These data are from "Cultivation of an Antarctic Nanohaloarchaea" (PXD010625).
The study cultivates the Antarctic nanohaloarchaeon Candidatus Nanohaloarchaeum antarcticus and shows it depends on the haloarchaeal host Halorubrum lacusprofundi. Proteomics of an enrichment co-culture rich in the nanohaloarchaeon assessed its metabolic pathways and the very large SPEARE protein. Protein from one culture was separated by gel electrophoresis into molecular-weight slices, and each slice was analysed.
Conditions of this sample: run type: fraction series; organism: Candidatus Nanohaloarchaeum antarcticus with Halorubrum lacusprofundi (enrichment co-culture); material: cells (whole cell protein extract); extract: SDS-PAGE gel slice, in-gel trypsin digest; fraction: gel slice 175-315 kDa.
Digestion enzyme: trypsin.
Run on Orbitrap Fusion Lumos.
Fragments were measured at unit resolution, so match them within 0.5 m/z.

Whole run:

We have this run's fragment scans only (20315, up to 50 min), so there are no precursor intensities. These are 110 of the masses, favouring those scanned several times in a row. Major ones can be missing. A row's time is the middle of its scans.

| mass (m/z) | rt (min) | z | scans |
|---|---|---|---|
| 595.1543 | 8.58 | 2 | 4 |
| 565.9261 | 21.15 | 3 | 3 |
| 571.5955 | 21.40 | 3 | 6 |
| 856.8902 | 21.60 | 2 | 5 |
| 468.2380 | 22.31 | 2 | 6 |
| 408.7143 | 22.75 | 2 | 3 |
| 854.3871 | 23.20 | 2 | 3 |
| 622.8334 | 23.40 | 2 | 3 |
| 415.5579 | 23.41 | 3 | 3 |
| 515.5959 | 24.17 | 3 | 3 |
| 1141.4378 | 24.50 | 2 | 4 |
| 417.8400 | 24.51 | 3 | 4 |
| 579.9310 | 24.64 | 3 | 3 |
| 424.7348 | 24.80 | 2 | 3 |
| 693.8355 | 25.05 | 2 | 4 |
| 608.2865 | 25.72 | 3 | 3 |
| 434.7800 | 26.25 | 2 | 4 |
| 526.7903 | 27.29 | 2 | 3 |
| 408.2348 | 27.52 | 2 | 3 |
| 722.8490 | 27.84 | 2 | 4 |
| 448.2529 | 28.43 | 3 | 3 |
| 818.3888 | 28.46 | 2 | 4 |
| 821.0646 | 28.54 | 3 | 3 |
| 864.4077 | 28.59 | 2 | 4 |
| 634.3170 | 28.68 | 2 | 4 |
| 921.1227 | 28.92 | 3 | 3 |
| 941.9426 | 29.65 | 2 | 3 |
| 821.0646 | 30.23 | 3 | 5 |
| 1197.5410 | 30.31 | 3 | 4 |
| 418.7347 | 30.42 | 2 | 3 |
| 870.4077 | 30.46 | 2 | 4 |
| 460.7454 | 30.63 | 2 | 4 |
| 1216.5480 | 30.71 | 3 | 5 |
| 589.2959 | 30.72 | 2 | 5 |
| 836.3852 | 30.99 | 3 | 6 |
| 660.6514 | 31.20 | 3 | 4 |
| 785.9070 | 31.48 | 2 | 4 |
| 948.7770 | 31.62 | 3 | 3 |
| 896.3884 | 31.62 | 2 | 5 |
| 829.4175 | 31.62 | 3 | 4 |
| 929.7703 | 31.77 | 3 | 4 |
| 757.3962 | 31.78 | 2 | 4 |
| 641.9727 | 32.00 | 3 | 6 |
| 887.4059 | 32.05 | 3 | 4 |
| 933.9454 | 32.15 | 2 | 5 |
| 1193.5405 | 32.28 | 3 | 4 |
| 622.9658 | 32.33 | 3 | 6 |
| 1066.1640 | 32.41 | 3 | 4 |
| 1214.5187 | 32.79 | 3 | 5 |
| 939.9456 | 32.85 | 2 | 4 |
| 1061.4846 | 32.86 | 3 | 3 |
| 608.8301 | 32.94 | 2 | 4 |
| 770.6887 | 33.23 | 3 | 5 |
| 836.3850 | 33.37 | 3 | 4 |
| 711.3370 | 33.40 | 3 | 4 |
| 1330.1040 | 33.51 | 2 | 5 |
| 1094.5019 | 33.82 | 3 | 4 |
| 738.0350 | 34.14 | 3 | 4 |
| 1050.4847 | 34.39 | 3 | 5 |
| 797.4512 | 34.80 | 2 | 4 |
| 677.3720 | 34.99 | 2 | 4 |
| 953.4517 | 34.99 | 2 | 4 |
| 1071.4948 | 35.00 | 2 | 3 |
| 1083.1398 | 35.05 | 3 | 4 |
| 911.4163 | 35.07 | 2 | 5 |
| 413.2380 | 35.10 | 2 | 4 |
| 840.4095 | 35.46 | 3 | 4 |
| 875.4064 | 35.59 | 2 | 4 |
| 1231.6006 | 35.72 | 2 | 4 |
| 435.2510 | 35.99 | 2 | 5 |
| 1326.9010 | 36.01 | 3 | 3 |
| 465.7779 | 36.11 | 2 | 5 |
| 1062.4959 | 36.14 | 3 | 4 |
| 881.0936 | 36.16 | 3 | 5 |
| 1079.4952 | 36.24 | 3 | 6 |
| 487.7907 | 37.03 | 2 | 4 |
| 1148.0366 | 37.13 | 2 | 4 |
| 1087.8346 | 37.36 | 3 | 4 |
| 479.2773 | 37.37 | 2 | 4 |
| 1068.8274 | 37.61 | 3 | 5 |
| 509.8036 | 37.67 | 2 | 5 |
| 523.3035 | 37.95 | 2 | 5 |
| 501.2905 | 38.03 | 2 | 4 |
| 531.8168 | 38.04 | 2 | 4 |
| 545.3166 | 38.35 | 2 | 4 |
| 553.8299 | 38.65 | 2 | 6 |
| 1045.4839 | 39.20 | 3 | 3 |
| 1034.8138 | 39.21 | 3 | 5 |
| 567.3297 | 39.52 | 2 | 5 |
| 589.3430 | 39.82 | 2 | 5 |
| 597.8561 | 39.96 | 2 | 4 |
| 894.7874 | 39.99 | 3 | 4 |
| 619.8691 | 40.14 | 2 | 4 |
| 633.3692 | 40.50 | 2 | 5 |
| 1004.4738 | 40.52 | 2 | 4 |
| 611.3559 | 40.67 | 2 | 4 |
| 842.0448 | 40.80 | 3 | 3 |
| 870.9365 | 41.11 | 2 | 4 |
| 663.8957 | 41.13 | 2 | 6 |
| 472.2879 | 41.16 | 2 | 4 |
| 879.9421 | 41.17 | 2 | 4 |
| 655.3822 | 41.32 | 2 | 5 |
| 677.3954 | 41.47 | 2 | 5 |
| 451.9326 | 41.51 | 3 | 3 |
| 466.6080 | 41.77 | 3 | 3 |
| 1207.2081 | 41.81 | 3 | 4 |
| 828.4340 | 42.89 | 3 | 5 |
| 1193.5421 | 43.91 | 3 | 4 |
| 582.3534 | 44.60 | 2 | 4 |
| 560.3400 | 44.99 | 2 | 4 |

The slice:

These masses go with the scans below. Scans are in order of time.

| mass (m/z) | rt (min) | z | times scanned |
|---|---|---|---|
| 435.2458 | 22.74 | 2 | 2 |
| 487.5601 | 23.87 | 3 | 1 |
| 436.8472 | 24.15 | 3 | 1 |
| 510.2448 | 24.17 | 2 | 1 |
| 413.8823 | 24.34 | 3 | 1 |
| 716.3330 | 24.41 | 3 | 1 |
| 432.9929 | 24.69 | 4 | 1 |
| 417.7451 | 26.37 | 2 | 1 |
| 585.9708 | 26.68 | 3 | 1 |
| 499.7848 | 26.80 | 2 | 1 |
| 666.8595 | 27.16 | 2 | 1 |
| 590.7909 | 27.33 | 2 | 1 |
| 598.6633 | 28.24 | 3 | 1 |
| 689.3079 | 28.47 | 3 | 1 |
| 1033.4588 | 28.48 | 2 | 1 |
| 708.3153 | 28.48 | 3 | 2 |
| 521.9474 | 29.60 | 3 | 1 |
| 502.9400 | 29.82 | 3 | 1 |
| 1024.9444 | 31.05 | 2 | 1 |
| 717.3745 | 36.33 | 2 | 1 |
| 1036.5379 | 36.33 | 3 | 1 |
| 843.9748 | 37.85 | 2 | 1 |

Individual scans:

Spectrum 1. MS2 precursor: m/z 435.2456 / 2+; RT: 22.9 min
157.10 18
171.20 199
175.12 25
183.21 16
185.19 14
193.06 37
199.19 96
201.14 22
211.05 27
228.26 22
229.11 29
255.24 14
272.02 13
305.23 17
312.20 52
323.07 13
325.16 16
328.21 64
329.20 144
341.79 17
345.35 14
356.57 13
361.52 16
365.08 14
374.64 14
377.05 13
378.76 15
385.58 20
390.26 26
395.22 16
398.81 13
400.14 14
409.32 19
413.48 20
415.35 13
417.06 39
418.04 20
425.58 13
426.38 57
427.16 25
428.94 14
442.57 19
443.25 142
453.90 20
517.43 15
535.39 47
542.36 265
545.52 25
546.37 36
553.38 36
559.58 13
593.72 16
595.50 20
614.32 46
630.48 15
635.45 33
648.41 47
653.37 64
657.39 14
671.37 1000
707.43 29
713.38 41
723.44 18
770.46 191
Labelled peaks:
175.12  y1 +R
614.32  y5
671.37  y6 +G
770.46  y7 +V
199.19  b2 +VV
653.37  y6-H2O
171.20  a2
228.26  a3
426.38  p-H2O^2
Top hit: VVGEVNPR [0.85]

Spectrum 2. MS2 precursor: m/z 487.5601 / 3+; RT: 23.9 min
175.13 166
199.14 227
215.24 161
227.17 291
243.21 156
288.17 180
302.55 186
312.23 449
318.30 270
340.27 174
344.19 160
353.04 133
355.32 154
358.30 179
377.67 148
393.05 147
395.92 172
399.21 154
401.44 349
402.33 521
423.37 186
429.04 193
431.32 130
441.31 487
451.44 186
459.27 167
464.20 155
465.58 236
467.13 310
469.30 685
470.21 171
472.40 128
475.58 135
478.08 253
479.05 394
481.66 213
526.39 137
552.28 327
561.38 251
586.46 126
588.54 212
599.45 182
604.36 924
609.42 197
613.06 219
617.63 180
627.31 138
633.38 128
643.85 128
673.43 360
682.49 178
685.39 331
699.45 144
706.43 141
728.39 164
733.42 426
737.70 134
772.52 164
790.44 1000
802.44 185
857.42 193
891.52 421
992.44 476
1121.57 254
Labelled peaks:
175.13  y1 +R
312.23  y2 +H
441.31  y3 +E
604.36  y4 +Y
733.42  y5 +E
790.44  y6 +G
395.92  y6^2
891.52  y7 +T
992.44  y8 +T
1121.57  y9 +E
561.38  y9^2
682.49  y11^2 +EL
227.17  b2 +PE
340.27  b3 +L
469.30  b4 +E
728.39  b7 +TTG
857.42  b8 +E
643.85  b11^2 +YEH
199.14  a2
552.28  b5-H2O or y9-H2O^2
481.66  p-H2O^3
470.21  b4 13C
Top hit: PELETTGEYEHR [0.99]

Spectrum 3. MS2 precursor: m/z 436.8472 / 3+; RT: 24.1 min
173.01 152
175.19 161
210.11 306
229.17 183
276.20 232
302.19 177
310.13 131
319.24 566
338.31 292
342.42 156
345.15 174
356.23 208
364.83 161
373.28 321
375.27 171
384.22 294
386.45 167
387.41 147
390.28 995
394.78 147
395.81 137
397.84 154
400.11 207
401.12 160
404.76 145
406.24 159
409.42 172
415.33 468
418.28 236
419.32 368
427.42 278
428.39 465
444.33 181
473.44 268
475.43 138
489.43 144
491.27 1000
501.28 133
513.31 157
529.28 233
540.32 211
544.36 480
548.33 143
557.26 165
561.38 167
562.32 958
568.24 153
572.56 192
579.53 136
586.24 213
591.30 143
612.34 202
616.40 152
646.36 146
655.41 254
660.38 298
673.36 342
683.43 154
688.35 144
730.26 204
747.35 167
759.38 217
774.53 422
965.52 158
Labelled peaks: nothing assigned
Top hit: not identified

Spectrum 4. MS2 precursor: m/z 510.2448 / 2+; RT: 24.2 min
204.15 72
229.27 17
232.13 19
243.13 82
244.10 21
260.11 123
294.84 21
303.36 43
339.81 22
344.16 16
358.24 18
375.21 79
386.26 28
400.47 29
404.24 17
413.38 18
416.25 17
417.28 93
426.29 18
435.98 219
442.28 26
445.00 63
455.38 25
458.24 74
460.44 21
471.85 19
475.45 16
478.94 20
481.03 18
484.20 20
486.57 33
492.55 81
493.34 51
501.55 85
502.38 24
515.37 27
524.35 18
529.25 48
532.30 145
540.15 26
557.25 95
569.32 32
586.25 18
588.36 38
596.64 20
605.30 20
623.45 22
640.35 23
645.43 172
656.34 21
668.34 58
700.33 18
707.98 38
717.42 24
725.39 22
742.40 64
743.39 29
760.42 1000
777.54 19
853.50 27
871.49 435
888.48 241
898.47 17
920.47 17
Labelled peaks:
204.15  y2 +GK
303.36  y3 +V
417.28  y4 +N
532.30  y5 +D
645.43  y6 +I
760.42  y7 +D
888.48  y8 +Q
260.11  b2 +MQ
375.21  b3 +D
717.42  b6 +IDN
515.37  y5-NH3
742.40  y7-H2O
871.49  y8-NH3
435.98  y8-H2O^2
243.13  b2-NH3
501.55  p-H2O^2
Top hit: MQDIDNVGK [0.99]

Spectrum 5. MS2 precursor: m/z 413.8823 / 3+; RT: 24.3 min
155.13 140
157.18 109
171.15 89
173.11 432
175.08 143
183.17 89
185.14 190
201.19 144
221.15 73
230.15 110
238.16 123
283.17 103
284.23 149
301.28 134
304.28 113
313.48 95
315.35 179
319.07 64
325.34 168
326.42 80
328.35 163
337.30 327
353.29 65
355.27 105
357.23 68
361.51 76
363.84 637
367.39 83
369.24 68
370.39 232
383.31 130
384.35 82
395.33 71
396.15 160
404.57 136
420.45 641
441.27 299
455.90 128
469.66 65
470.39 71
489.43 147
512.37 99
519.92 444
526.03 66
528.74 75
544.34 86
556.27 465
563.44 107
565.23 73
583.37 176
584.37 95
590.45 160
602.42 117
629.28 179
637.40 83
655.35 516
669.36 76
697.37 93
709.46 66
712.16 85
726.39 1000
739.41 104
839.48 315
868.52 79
Labelled peaks:
175.08  y1 +R
304.28  y2 +E
441.27  y3 +H
221.15  y3^2
556.27  y4 +D
655.35  y5 +V
328.35  y5^2
726.39  y6 +A
363.84  y6^2
839.48  y7 +I
420.45  y7^2
469.66  y8^2 +V
201.19  b2 +EA
157.18  y1-H2O
709.46  y6-NH3
173.11  a2
284.23  b6-H2O^2 or b3-H2O
Top hit: EATVIAVDHER [0.99]

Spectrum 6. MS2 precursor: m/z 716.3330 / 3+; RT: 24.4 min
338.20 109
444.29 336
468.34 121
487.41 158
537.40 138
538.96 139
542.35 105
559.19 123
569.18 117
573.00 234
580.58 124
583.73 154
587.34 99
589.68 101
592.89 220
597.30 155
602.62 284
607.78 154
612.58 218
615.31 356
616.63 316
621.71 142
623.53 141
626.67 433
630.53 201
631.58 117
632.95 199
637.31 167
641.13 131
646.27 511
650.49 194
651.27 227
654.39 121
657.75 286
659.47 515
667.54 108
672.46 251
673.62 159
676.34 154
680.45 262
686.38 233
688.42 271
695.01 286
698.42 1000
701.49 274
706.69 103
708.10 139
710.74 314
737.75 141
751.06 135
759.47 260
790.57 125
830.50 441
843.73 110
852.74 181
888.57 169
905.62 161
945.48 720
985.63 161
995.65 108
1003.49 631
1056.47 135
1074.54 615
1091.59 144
Labelled peaks:
444.29  y4
559.19  y5 +D
646.27  y6 +S
759.47  y7 +I
830.50  y8 +A
945.48  y9 +D
537.40  y10^2 +K
573.00  y11^2 +A
630.53  y12^2 +D
1003.49  b8
1074.54  b9 +A
659.47  b11^2 +KD
695.01  b12^2 +A
852.74  b15^2 +ISD
698.42  b6-H2O
650.49  b11-H2O^2
688.42  a6
710.74  p-H2O^3
Top hit: ETRETVD(cam)DAKDAISDGPDR [0.40] or ETRE(cam)TVDDAKDAISDGPDR [0.15] or E(cam)TRETVDDAKDAISDGPDR [0.05] or (cam)-ETRETVDDAKDAISDGPDR [0.05]

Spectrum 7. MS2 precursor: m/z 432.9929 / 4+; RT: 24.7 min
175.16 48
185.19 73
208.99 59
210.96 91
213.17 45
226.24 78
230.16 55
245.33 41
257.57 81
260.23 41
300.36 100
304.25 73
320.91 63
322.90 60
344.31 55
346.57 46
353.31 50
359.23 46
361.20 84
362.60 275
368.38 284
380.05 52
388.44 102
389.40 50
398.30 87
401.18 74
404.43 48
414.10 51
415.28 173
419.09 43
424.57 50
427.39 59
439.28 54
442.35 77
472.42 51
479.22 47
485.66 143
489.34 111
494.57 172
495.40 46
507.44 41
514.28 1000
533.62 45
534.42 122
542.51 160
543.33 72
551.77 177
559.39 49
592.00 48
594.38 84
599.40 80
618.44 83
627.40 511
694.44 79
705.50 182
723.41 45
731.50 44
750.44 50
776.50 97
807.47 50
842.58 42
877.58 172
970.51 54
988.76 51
Labelled peaks:
260.23  y2 +IK
388.44  y3 +K
489.34  y4 +T
618.44  y5 +E
705.50  y6 +S
776.50  y7 +A
877.58  y8 +T
439.28  y8^2
551.77  y10^2 +PQ
368.38  y10^3
514.28  b4
257.57  b4^2
627.40  b5 +I
494.57  y9-H2O^2
Top hit: LREDIPQTASETKIK [0.99]

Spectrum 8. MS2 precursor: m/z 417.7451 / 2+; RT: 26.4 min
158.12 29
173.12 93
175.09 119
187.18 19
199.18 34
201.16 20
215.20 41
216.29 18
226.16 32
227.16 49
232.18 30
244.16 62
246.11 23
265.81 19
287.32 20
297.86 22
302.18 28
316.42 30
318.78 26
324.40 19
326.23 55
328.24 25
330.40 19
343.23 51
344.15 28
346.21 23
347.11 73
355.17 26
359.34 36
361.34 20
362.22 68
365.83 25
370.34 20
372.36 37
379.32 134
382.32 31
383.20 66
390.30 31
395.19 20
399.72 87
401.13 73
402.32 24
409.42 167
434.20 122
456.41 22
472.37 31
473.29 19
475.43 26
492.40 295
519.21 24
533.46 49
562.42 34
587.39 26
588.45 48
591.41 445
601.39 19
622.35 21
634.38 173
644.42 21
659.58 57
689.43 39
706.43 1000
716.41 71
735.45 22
Labelled peaks:
175.09  y1 +R
232.18  y2 +G
379.32  y3 +F
492.40  y4 +L
591.41  y5 +V
706.43  y6 +D
244.16  b2 +KD
343.23  b3 +V
456.41  b4 +L
158.12  y1-NH3
362.22  y3-NH3
689.43  y6-NH3
226.16  b2-H2O
227.16  b2-NH3
326.23  b3-NH3
Top hit: KDVLFGR [0.99]

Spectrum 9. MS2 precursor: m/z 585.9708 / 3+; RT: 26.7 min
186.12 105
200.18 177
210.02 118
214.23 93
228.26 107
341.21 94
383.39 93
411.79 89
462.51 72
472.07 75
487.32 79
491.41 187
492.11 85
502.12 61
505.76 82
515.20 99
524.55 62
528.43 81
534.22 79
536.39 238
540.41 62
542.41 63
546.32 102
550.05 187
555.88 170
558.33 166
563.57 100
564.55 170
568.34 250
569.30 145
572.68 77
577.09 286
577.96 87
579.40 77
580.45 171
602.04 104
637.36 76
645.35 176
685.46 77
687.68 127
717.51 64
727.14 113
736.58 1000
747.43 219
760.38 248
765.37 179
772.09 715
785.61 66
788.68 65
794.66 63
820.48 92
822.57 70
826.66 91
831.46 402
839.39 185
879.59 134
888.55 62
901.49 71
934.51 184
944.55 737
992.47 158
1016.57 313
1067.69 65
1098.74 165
Labelled peaks: nothing assigned
Top hit: unidentified

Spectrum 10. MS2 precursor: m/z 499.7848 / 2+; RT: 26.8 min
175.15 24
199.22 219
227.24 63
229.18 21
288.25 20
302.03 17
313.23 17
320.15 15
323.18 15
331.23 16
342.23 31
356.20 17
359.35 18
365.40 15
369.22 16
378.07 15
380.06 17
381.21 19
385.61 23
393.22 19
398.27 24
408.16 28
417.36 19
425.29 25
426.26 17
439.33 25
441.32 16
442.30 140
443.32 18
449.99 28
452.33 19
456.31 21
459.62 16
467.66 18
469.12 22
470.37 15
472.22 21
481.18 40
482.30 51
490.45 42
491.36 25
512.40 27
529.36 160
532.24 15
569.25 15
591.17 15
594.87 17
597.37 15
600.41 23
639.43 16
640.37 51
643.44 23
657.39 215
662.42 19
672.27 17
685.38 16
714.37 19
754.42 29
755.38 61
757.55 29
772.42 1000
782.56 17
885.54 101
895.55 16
Labelled peaks:
175.15  y1 +R
442.30  y4 +PIG
529.36  y5 +S
657.39  y6 +Q
772.42  y7 +D
885.54  y8 +I
227.24  b2 +LI
342.23  b3 +D
425.29  y4-NH3
512.40  y5-NH3
640.37  y6-NH3
754.42  y7-H2O
755.38  y7-NH3
199.22  a2
443.32  y4 13C
Top hit: LIDQSPIGR [0.99]

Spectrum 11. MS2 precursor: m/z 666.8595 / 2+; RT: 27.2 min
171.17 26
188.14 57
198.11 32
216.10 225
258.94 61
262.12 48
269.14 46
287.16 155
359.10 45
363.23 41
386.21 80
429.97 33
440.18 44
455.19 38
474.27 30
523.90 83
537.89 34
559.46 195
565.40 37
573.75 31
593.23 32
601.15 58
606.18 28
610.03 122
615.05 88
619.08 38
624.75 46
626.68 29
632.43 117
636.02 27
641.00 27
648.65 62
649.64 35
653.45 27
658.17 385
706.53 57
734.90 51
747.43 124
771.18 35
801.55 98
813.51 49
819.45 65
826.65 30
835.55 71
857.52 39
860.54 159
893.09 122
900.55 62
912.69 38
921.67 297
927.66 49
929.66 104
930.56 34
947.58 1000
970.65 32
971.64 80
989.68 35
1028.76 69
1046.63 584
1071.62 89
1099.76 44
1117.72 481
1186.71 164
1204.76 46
Labelled peaks:
262.12  y2 +DK
363.23  y3 +T
632.43  y5 +RL
747.43  y6 +D
860.54  y7 +I
947.58  y8 +S
474.27  y8^2
1046.63  y9 +V
523.90  y9^2
1117.72  y10 +A
559.46  y10^2
610.03  y11^2 +T
216.10  b2 +NT
287.16  b3 +A
386.21  b4 +V
857.52  b8
970.65  b9 +L
1071.62  b10 +T
1186.71  b11 +D
198.11  b2-H2O
269.14  b3-H2O
455.19  b5-H2O
188.14  a2
658.17  p-H2O^2
Top hit: NTAVSIDRLTDK [0.99]

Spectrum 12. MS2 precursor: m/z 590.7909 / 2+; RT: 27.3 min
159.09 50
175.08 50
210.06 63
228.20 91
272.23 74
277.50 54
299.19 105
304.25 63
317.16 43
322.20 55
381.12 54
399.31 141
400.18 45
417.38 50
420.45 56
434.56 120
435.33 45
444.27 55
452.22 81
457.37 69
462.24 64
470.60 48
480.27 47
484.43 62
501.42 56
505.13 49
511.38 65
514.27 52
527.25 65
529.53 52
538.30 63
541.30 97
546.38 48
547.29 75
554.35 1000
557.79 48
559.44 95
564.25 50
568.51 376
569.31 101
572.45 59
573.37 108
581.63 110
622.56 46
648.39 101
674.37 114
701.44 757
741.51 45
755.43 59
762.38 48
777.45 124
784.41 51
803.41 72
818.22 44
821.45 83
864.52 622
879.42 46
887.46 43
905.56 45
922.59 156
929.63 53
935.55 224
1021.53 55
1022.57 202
Labelled peaks:
175.08  y1 +R
272.23  y2 +P
457.37  y4 +GQ
554.35  y5 +P
701.44  y6 +F
864.52  y7 +Y
935.55  y8 +A
1022.57  y9 +S
159.09  b2 +AS
317.16  b4 +SA
480.27  b5 +Y
228.20  b3-H2O
299.19  b4-H2O
462.24  b5-H2O
452.22  a5
581.63  p-H2O^2
Top hit: ASSAYFPGQPR [0.99]

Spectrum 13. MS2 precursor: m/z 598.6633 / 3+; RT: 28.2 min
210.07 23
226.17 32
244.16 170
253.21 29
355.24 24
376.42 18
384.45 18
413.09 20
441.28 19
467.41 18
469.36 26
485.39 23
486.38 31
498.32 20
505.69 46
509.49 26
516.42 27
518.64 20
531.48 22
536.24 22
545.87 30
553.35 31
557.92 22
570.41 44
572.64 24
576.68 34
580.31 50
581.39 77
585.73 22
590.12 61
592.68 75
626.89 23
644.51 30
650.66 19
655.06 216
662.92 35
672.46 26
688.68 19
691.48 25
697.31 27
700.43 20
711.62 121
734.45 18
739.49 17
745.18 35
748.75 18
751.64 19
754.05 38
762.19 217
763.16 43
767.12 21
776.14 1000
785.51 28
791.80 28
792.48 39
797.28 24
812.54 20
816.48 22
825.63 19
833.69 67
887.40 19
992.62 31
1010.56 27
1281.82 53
Labelled peaks:
244.16  y2 +PK
486.38  y4 +IE
672.46  y6 +GE
785.51  y7 +I
655.06  b11^2
711.62  b12^2 +I
776.14  b13^2 +E
226.17  y2-H2O
355.24  y3-H2O
253.21  b2-NH3
Top hit: LRPIDREEIGEIEPK [0.99]

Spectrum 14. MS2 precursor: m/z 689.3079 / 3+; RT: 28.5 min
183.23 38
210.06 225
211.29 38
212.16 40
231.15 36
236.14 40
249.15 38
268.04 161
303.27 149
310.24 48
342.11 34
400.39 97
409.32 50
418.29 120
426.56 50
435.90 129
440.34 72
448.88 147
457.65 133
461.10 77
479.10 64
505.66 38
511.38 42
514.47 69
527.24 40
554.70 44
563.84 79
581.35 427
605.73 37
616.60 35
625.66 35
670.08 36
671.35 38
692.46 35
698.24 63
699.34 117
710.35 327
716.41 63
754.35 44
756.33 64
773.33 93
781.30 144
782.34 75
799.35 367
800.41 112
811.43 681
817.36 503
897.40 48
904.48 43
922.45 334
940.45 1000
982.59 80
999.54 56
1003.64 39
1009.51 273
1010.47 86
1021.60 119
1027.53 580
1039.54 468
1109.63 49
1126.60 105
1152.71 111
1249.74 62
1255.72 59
Labelled peaks:
303.27  y3 +AGR
418.29  y4 +D
581.35  y5 +Y
710.35  y6 +E
811.43  y7 +T
940.45  y8 +E
1039.54  y9 +V
1152.71  y10 +L
1249.74  y11 +P
716.41  b6
817.36  b7 +T
409.32  b7^2
457.65  b8^2 +P
1027.53  b9 +L
514.47  b9^2
1126.60  b10 +V
563.84  b10^2
1255.72  b11 +E
692.46  y6-H2O
922.45  y8-H2O
511.38  y9-H2O^2
249.15  b2-NH3
527.24  b4-NH3
698.24  b6-H2O
699.34  b6-NH3
799.35  b7-H2O
897.40  b8-NH3
448.88  b8-H2O^2
1009.51  b9-H2O
400.39  b7-H2O^2 or y4-H2O
800.41  b7-H2O 13C
1010.47  b9-H2O 13C
Top hit: QHYDGDTPLVETEYDAGR [0.99]

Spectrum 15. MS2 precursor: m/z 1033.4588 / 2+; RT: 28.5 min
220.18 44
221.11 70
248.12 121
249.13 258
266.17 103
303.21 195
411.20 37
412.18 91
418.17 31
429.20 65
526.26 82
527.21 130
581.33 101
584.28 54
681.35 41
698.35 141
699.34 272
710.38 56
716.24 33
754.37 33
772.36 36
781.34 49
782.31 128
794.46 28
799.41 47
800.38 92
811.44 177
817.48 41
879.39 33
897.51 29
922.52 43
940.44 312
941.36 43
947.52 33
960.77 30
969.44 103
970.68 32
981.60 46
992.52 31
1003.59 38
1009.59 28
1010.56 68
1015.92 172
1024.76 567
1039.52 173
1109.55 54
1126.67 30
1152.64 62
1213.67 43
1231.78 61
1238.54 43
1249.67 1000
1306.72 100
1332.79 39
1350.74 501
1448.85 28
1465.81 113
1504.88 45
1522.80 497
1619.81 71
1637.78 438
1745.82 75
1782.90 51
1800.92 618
Same neutral mass as scan 14, at another charge and at about the same time. Shared peaks include that scan's y4, y5, y6, y7, y8, y9, y10 and y11.
Labelled peaks:
303.21  y3 +AGR
418.17  y4 +D
581.33  y5 +Y
710.38  y6 +E
811.44  y7 +T
940.44  y8 +E
1039.52  y9 +V
1152.64  y10 +L
1249.67  y11 +P
1350.74  y12 +T
1465.81  y13 +D
1522.80  y14 +G
1637.78  y15 +D
1800.92  y16 +Y
969.44  y17^2 +H
266.17  b2 +QH
429.20  b3 +Y
716.24  b6 +DGD
817.48  b7 +T
1126.67  b10 +PLV
794.46  y7-NH3
922.52  y8-H2O
1231.78  y11-H2O
1332.79  y12-H2O
1448.85  y13-NH3
1504.88  y14-H2O
1619.81  y15-H2O
1782.90  y16-H2O
248.12  b2-H2O
249.13  b2-NH3
411.20  b3-H2O
412.18  b3-NH3
526.26  b4-H2O
527.21  b4-NH3
584.28  b5-NH3
698.35  b6-H2O
699.34  b6-NH3
799.41  b7-H2O
800.38  b7-NH3
897.51  b8-NH3
1009.59  b9-H2O
1010.56  b9-NH3
1109.55  b10-NH3
1238.54  b11-NH3
1745.82  b15-H2O
1024.76  p-H2O^2
941.36  y8 13C
Top hit: QHYDGDTPLVETEYDAGR [0.99]

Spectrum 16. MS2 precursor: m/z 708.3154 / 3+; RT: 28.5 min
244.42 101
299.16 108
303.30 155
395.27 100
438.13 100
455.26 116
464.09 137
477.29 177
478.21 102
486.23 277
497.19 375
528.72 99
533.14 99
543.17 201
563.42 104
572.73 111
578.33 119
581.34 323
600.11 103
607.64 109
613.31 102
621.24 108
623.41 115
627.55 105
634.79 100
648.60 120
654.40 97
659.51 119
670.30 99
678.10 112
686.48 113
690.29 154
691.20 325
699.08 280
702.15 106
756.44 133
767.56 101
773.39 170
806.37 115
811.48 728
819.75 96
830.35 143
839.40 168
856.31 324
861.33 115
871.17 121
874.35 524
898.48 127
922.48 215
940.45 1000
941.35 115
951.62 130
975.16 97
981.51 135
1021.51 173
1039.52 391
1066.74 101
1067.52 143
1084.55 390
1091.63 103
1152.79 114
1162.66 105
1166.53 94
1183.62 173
Labelled peaks:
303.30  y3 +AGR
581.34  y5 +YD
811.48  y7 +TE
940.45  y8 +E
1039.52  y9 +V
819.75  y15^2
486.23  b3 +(cam)-QHY
773.39  b6 +DGD
874.35  b7 +T
1084.55  b9 +PL
1183.62  b10 +V
975.16  b17^2
922.48  y8-H2O
856.31  b7-H2O
941.35  y8 13C
Top hit: (cam)-QHYDGDTPLVETEYDAGR [0.35] or QHYDGD(cam)TPLVETEYDAGR [0.15] or QHYD(cam)GDTPLVETEYDAGR [0.15] or QH(cam)YDGDTPLVETEYDAGR [0.10]

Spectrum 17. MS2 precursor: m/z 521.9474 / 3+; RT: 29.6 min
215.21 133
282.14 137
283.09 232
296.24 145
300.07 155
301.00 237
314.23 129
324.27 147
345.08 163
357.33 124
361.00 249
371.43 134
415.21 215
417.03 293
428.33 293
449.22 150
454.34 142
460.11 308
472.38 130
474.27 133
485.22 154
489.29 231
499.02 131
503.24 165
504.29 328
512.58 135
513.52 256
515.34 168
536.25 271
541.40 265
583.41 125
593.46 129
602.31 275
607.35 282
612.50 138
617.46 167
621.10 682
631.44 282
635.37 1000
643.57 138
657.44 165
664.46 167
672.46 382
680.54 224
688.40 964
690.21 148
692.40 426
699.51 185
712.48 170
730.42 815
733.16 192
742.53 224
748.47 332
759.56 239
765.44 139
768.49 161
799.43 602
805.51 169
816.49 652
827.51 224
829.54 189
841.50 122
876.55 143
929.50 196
Labelled peaks:
428.33  y3 +H(cam)SK
541.40  y4 +I
688.40  y5 +F
816.49  y6 +Q
929.50  y7 +I
621.10  y10^2 +PDV
460.11  y11^3 +H
733.16  y12^2 +S
324.27  b3 +VSH
536.25  b5 +PD
635.37  b6 +V
748.47  b7 +I
876.55  b8 +Q
512.58  b9^2 +F
730.42  b7-H2O
296.24  a3
Top hit: VSHPDVIQFIH(cam)SK [0.70]

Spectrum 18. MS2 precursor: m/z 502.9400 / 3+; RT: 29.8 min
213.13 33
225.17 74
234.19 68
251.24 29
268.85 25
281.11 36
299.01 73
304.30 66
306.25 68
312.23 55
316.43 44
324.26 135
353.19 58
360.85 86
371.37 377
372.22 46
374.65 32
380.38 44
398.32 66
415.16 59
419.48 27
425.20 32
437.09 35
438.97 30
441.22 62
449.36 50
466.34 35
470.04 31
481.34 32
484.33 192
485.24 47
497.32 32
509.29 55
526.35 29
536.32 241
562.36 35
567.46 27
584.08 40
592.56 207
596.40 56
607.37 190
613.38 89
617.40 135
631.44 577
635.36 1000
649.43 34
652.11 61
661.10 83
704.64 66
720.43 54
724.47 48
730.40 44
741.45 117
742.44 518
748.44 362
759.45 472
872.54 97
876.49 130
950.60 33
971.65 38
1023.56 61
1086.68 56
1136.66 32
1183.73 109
Labelled peaks:
234.19  y2 +SK
371.37  y3 +H
484.33  y4 +I
631.44  y5 +F
759.45  y6 +Q
380.38  y6^2
872.54  y7 +I
971.65  y8 +V
1086.68  y9 +D
1183.73  y10 +P
592.56  y10^2
661.10  y11^2 +H
704.64  y12^2 +S
324.26  b3 +VSH
536.32  b5 +PD
635.36  b6 +V
748.44  b7 +I
876.49  b8 +Q
438.97  b8^2
1023.56  b9 +F
1136.66  b10 +I
466.34  y4-H2O
613.38  y5-H2O
741.45  y6-H2O
742.44  y6-NH3
306.25  b3-H2O
617.40  b6-H2O
730.40  b7-H2O
607.37  a6
372.22  y3 13C
485.24  y4 13C
Top hit: VSHPDVIQFIHSK [0.99]

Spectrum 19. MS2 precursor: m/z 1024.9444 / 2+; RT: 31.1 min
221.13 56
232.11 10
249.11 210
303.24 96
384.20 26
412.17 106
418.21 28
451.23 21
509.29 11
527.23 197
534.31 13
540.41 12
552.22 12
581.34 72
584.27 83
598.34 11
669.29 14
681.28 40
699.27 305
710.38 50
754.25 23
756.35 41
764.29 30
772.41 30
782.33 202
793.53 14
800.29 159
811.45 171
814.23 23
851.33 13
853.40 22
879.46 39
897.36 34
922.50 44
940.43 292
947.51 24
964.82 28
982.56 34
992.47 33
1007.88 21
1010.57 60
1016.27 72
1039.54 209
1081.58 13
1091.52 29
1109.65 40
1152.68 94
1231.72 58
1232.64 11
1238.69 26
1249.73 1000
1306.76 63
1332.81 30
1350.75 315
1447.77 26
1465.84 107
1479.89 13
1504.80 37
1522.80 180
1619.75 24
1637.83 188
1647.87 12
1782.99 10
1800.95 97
Compared with scan 14, this peptide measures about 17.03 Da lighter. The peaks in common include that scan's y4, y5, y6, y7, y8, y9, y10 and y11. Shifted by that mass: scan 14's b6 to 699.27, b7 to 800.29, b9 to 1010.57, b10 to 1109.65, b11 to 1238.69.
Labelled peaks:
303.24  y3 +AGR
418.21  y4 +D
581.34  y5 +Y
710.38  y6 +E
811.45  y7 +T
940.43  y8 +E
1039.54  y9 +V
1152.68  y10 +L
1249.73  y11 +P
1350.75  y12 +T
1465.84  y13 +D
1522.80  y14 +G
1637.83  y15 +D
1800.95  y16 +Y
249.11  b2 +(pyro)-QH
412.17  b3 +Y
527.23  b4 +D
584.27  b5 +G
699.27  b6 +D
800.29  b7 +T
897.36  b8 +P
1010.57  b9 +L
1109.65  b10 +V
1238.69  b11 +E
922.50  y8-H2O
1231.72  y11-H2O
1332.81  y12-H2O
1447.77  y13-H2O
1504.80  y14-H2O
1619.75  y15-H2O
509.29  b4-H2O
681.28  b6-H2O
782.33  b7-H2O
879.46  b8-H2O
992.47  b9-H2O
1091.52  b10-H2O
221.13  a2
384.20  a3
772.41  a7
982.56  a9
Top hit: (pyro)-QHYDGDTPLVETEYDAGR [0.99]

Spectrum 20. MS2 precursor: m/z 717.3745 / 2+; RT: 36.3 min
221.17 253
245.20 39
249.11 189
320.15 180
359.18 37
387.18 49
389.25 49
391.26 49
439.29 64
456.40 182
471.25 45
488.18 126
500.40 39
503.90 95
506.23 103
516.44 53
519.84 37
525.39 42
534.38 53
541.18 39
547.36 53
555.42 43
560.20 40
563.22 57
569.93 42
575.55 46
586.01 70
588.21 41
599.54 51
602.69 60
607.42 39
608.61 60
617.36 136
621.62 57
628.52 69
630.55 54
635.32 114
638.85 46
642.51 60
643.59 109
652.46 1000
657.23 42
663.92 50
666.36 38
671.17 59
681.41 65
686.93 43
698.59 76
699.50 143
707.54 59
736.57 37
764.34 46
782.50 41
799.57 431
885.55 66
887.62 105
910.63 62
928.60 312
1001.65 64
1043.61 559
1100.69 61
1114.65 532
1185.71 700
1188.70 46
Labelled peaks:
359.18  y3 +AIR
456.40  y4 +P
555.42  y5 +V
652.46  y6 +P
799.57  y7 +F
928.60  y8 +E
1043.61  y9 +D
1114.65  y10 +A
1185.71  y11 +A
249.11  b2 +TF
320.15  b3 +A
391.26  b4 +A
506.23  b5 +D
635.32  b6 +E
439.29  y4-NH3
910.63  y8-H2O
488.18  b5-H2O
617.36  b6-H2O
764.34  b7-H2O
221.17  a2
Top hit: TFAADEFPVPAIR [0.99]

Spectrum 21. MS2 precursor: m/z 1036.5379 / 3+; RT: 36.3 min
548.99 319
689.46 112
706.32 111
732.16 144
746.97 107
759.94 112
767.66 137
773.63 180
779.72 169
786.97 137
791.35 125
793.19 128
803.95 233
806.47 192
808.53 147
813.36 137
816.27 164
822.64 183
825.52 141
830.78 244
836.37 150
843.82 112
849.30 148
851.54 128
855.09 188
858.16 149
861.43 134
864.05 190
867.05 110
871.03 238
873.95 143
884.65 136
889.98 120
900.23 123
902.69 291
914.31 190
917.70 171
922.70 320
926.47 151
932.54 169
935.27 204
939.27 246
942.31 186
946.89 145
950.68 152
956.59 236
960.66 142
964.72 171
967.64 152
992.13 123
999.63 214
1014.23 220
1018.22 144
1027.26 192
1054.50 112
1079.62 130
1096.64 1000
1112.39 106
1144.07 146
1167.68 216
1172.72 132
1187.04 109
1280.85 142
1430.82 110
Labelled peaks: nothing assigned
Top hit: unknown

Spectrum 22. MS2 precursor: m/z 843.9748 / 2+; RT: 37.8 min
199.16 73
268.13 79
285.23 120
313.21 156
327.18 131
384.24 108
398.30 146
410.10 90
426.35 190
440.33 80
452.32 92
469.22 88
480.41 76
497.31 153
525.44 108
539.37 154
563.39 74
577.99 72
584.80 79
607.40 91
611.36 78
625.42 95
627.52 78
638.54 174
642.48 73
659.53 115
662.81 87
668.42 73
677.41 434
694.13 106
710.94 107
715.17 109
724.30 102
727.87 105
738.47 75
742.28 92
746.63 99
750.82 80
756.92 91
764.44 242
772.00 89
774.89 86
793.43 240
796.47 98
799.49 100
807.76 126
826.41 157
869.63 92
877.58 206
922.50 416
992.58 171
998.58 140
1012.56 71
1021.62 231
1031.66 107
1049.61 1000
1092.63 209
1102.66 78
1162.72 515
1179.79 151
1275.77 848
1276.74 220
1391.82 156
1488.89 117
Labelled peaks:
452.32  y4
677.41  y6 +PQ
764.44  y7 +S
877.58  y8 +L
992.58  y9 +D
1049.61  y10 +G
1162.72  y11 +I
1275.77  y12 +L
1488.89  y15 +GGV
199.16  b2 +VV
313.21  b4 +GG
525.44  b6 +VL
638.54  b7 +I
563.39  y5-NH3
285.23  a4
384.24  a5
1276.74  y12 13C
Top hit: VVGGVLIGDLSPQSAFK [0.99]

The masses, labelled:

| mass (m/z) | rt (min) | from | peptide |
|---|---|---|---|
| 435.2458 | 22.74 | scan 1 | VVGEVNPR |
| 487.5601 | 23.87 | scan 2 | PELETTGEYEHR |
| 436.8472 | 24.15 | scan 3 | unknown |
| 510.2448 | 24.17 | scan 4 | MQDIDNVGK |
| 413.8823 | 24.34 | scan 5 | EATVIAVDHER |
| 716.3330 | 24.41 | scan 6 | ETRETVD(cam)DAKDAISDGPDR (only a guess) |
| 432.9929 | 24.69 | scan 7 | LREDIPQTASETKIK |
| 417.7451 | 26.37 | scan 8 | KDVLFGR |
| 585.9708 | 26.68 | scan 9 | unknown |
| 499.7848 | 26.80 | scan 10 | LIDQSPIGR |
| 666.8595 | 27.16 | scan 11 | NTAVSIDRLTDK |
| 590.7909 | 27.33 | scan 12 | ASSAYFPGQPR |
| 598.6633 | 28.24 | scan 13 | LRPIDREEIGEIEPK |
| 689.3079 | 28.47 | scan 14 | QHYDGDTPLVETEYDAGR |
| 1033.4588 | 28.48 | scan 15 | QHYDGDTPLVETEYDAGR |
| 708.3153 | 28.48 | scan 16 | (cam)-QHYDGDTPLVETEYDAGR (only a guess) |
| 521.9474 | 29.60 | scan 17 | VSHPDVIQFIH(cam)SK (uncertain) |
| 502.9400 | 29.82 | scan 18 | VSHPDVIQFIHSK |
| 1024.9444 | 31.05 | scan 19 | (pyro)-QHYDGDTPLVETEYDAGR |
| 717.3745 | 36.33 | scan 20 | TFAADEFPVPAIR |
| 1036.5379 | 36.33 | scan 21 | unknown |
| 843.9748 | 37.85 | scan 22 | VVGGVLIGDLSPQSAFK |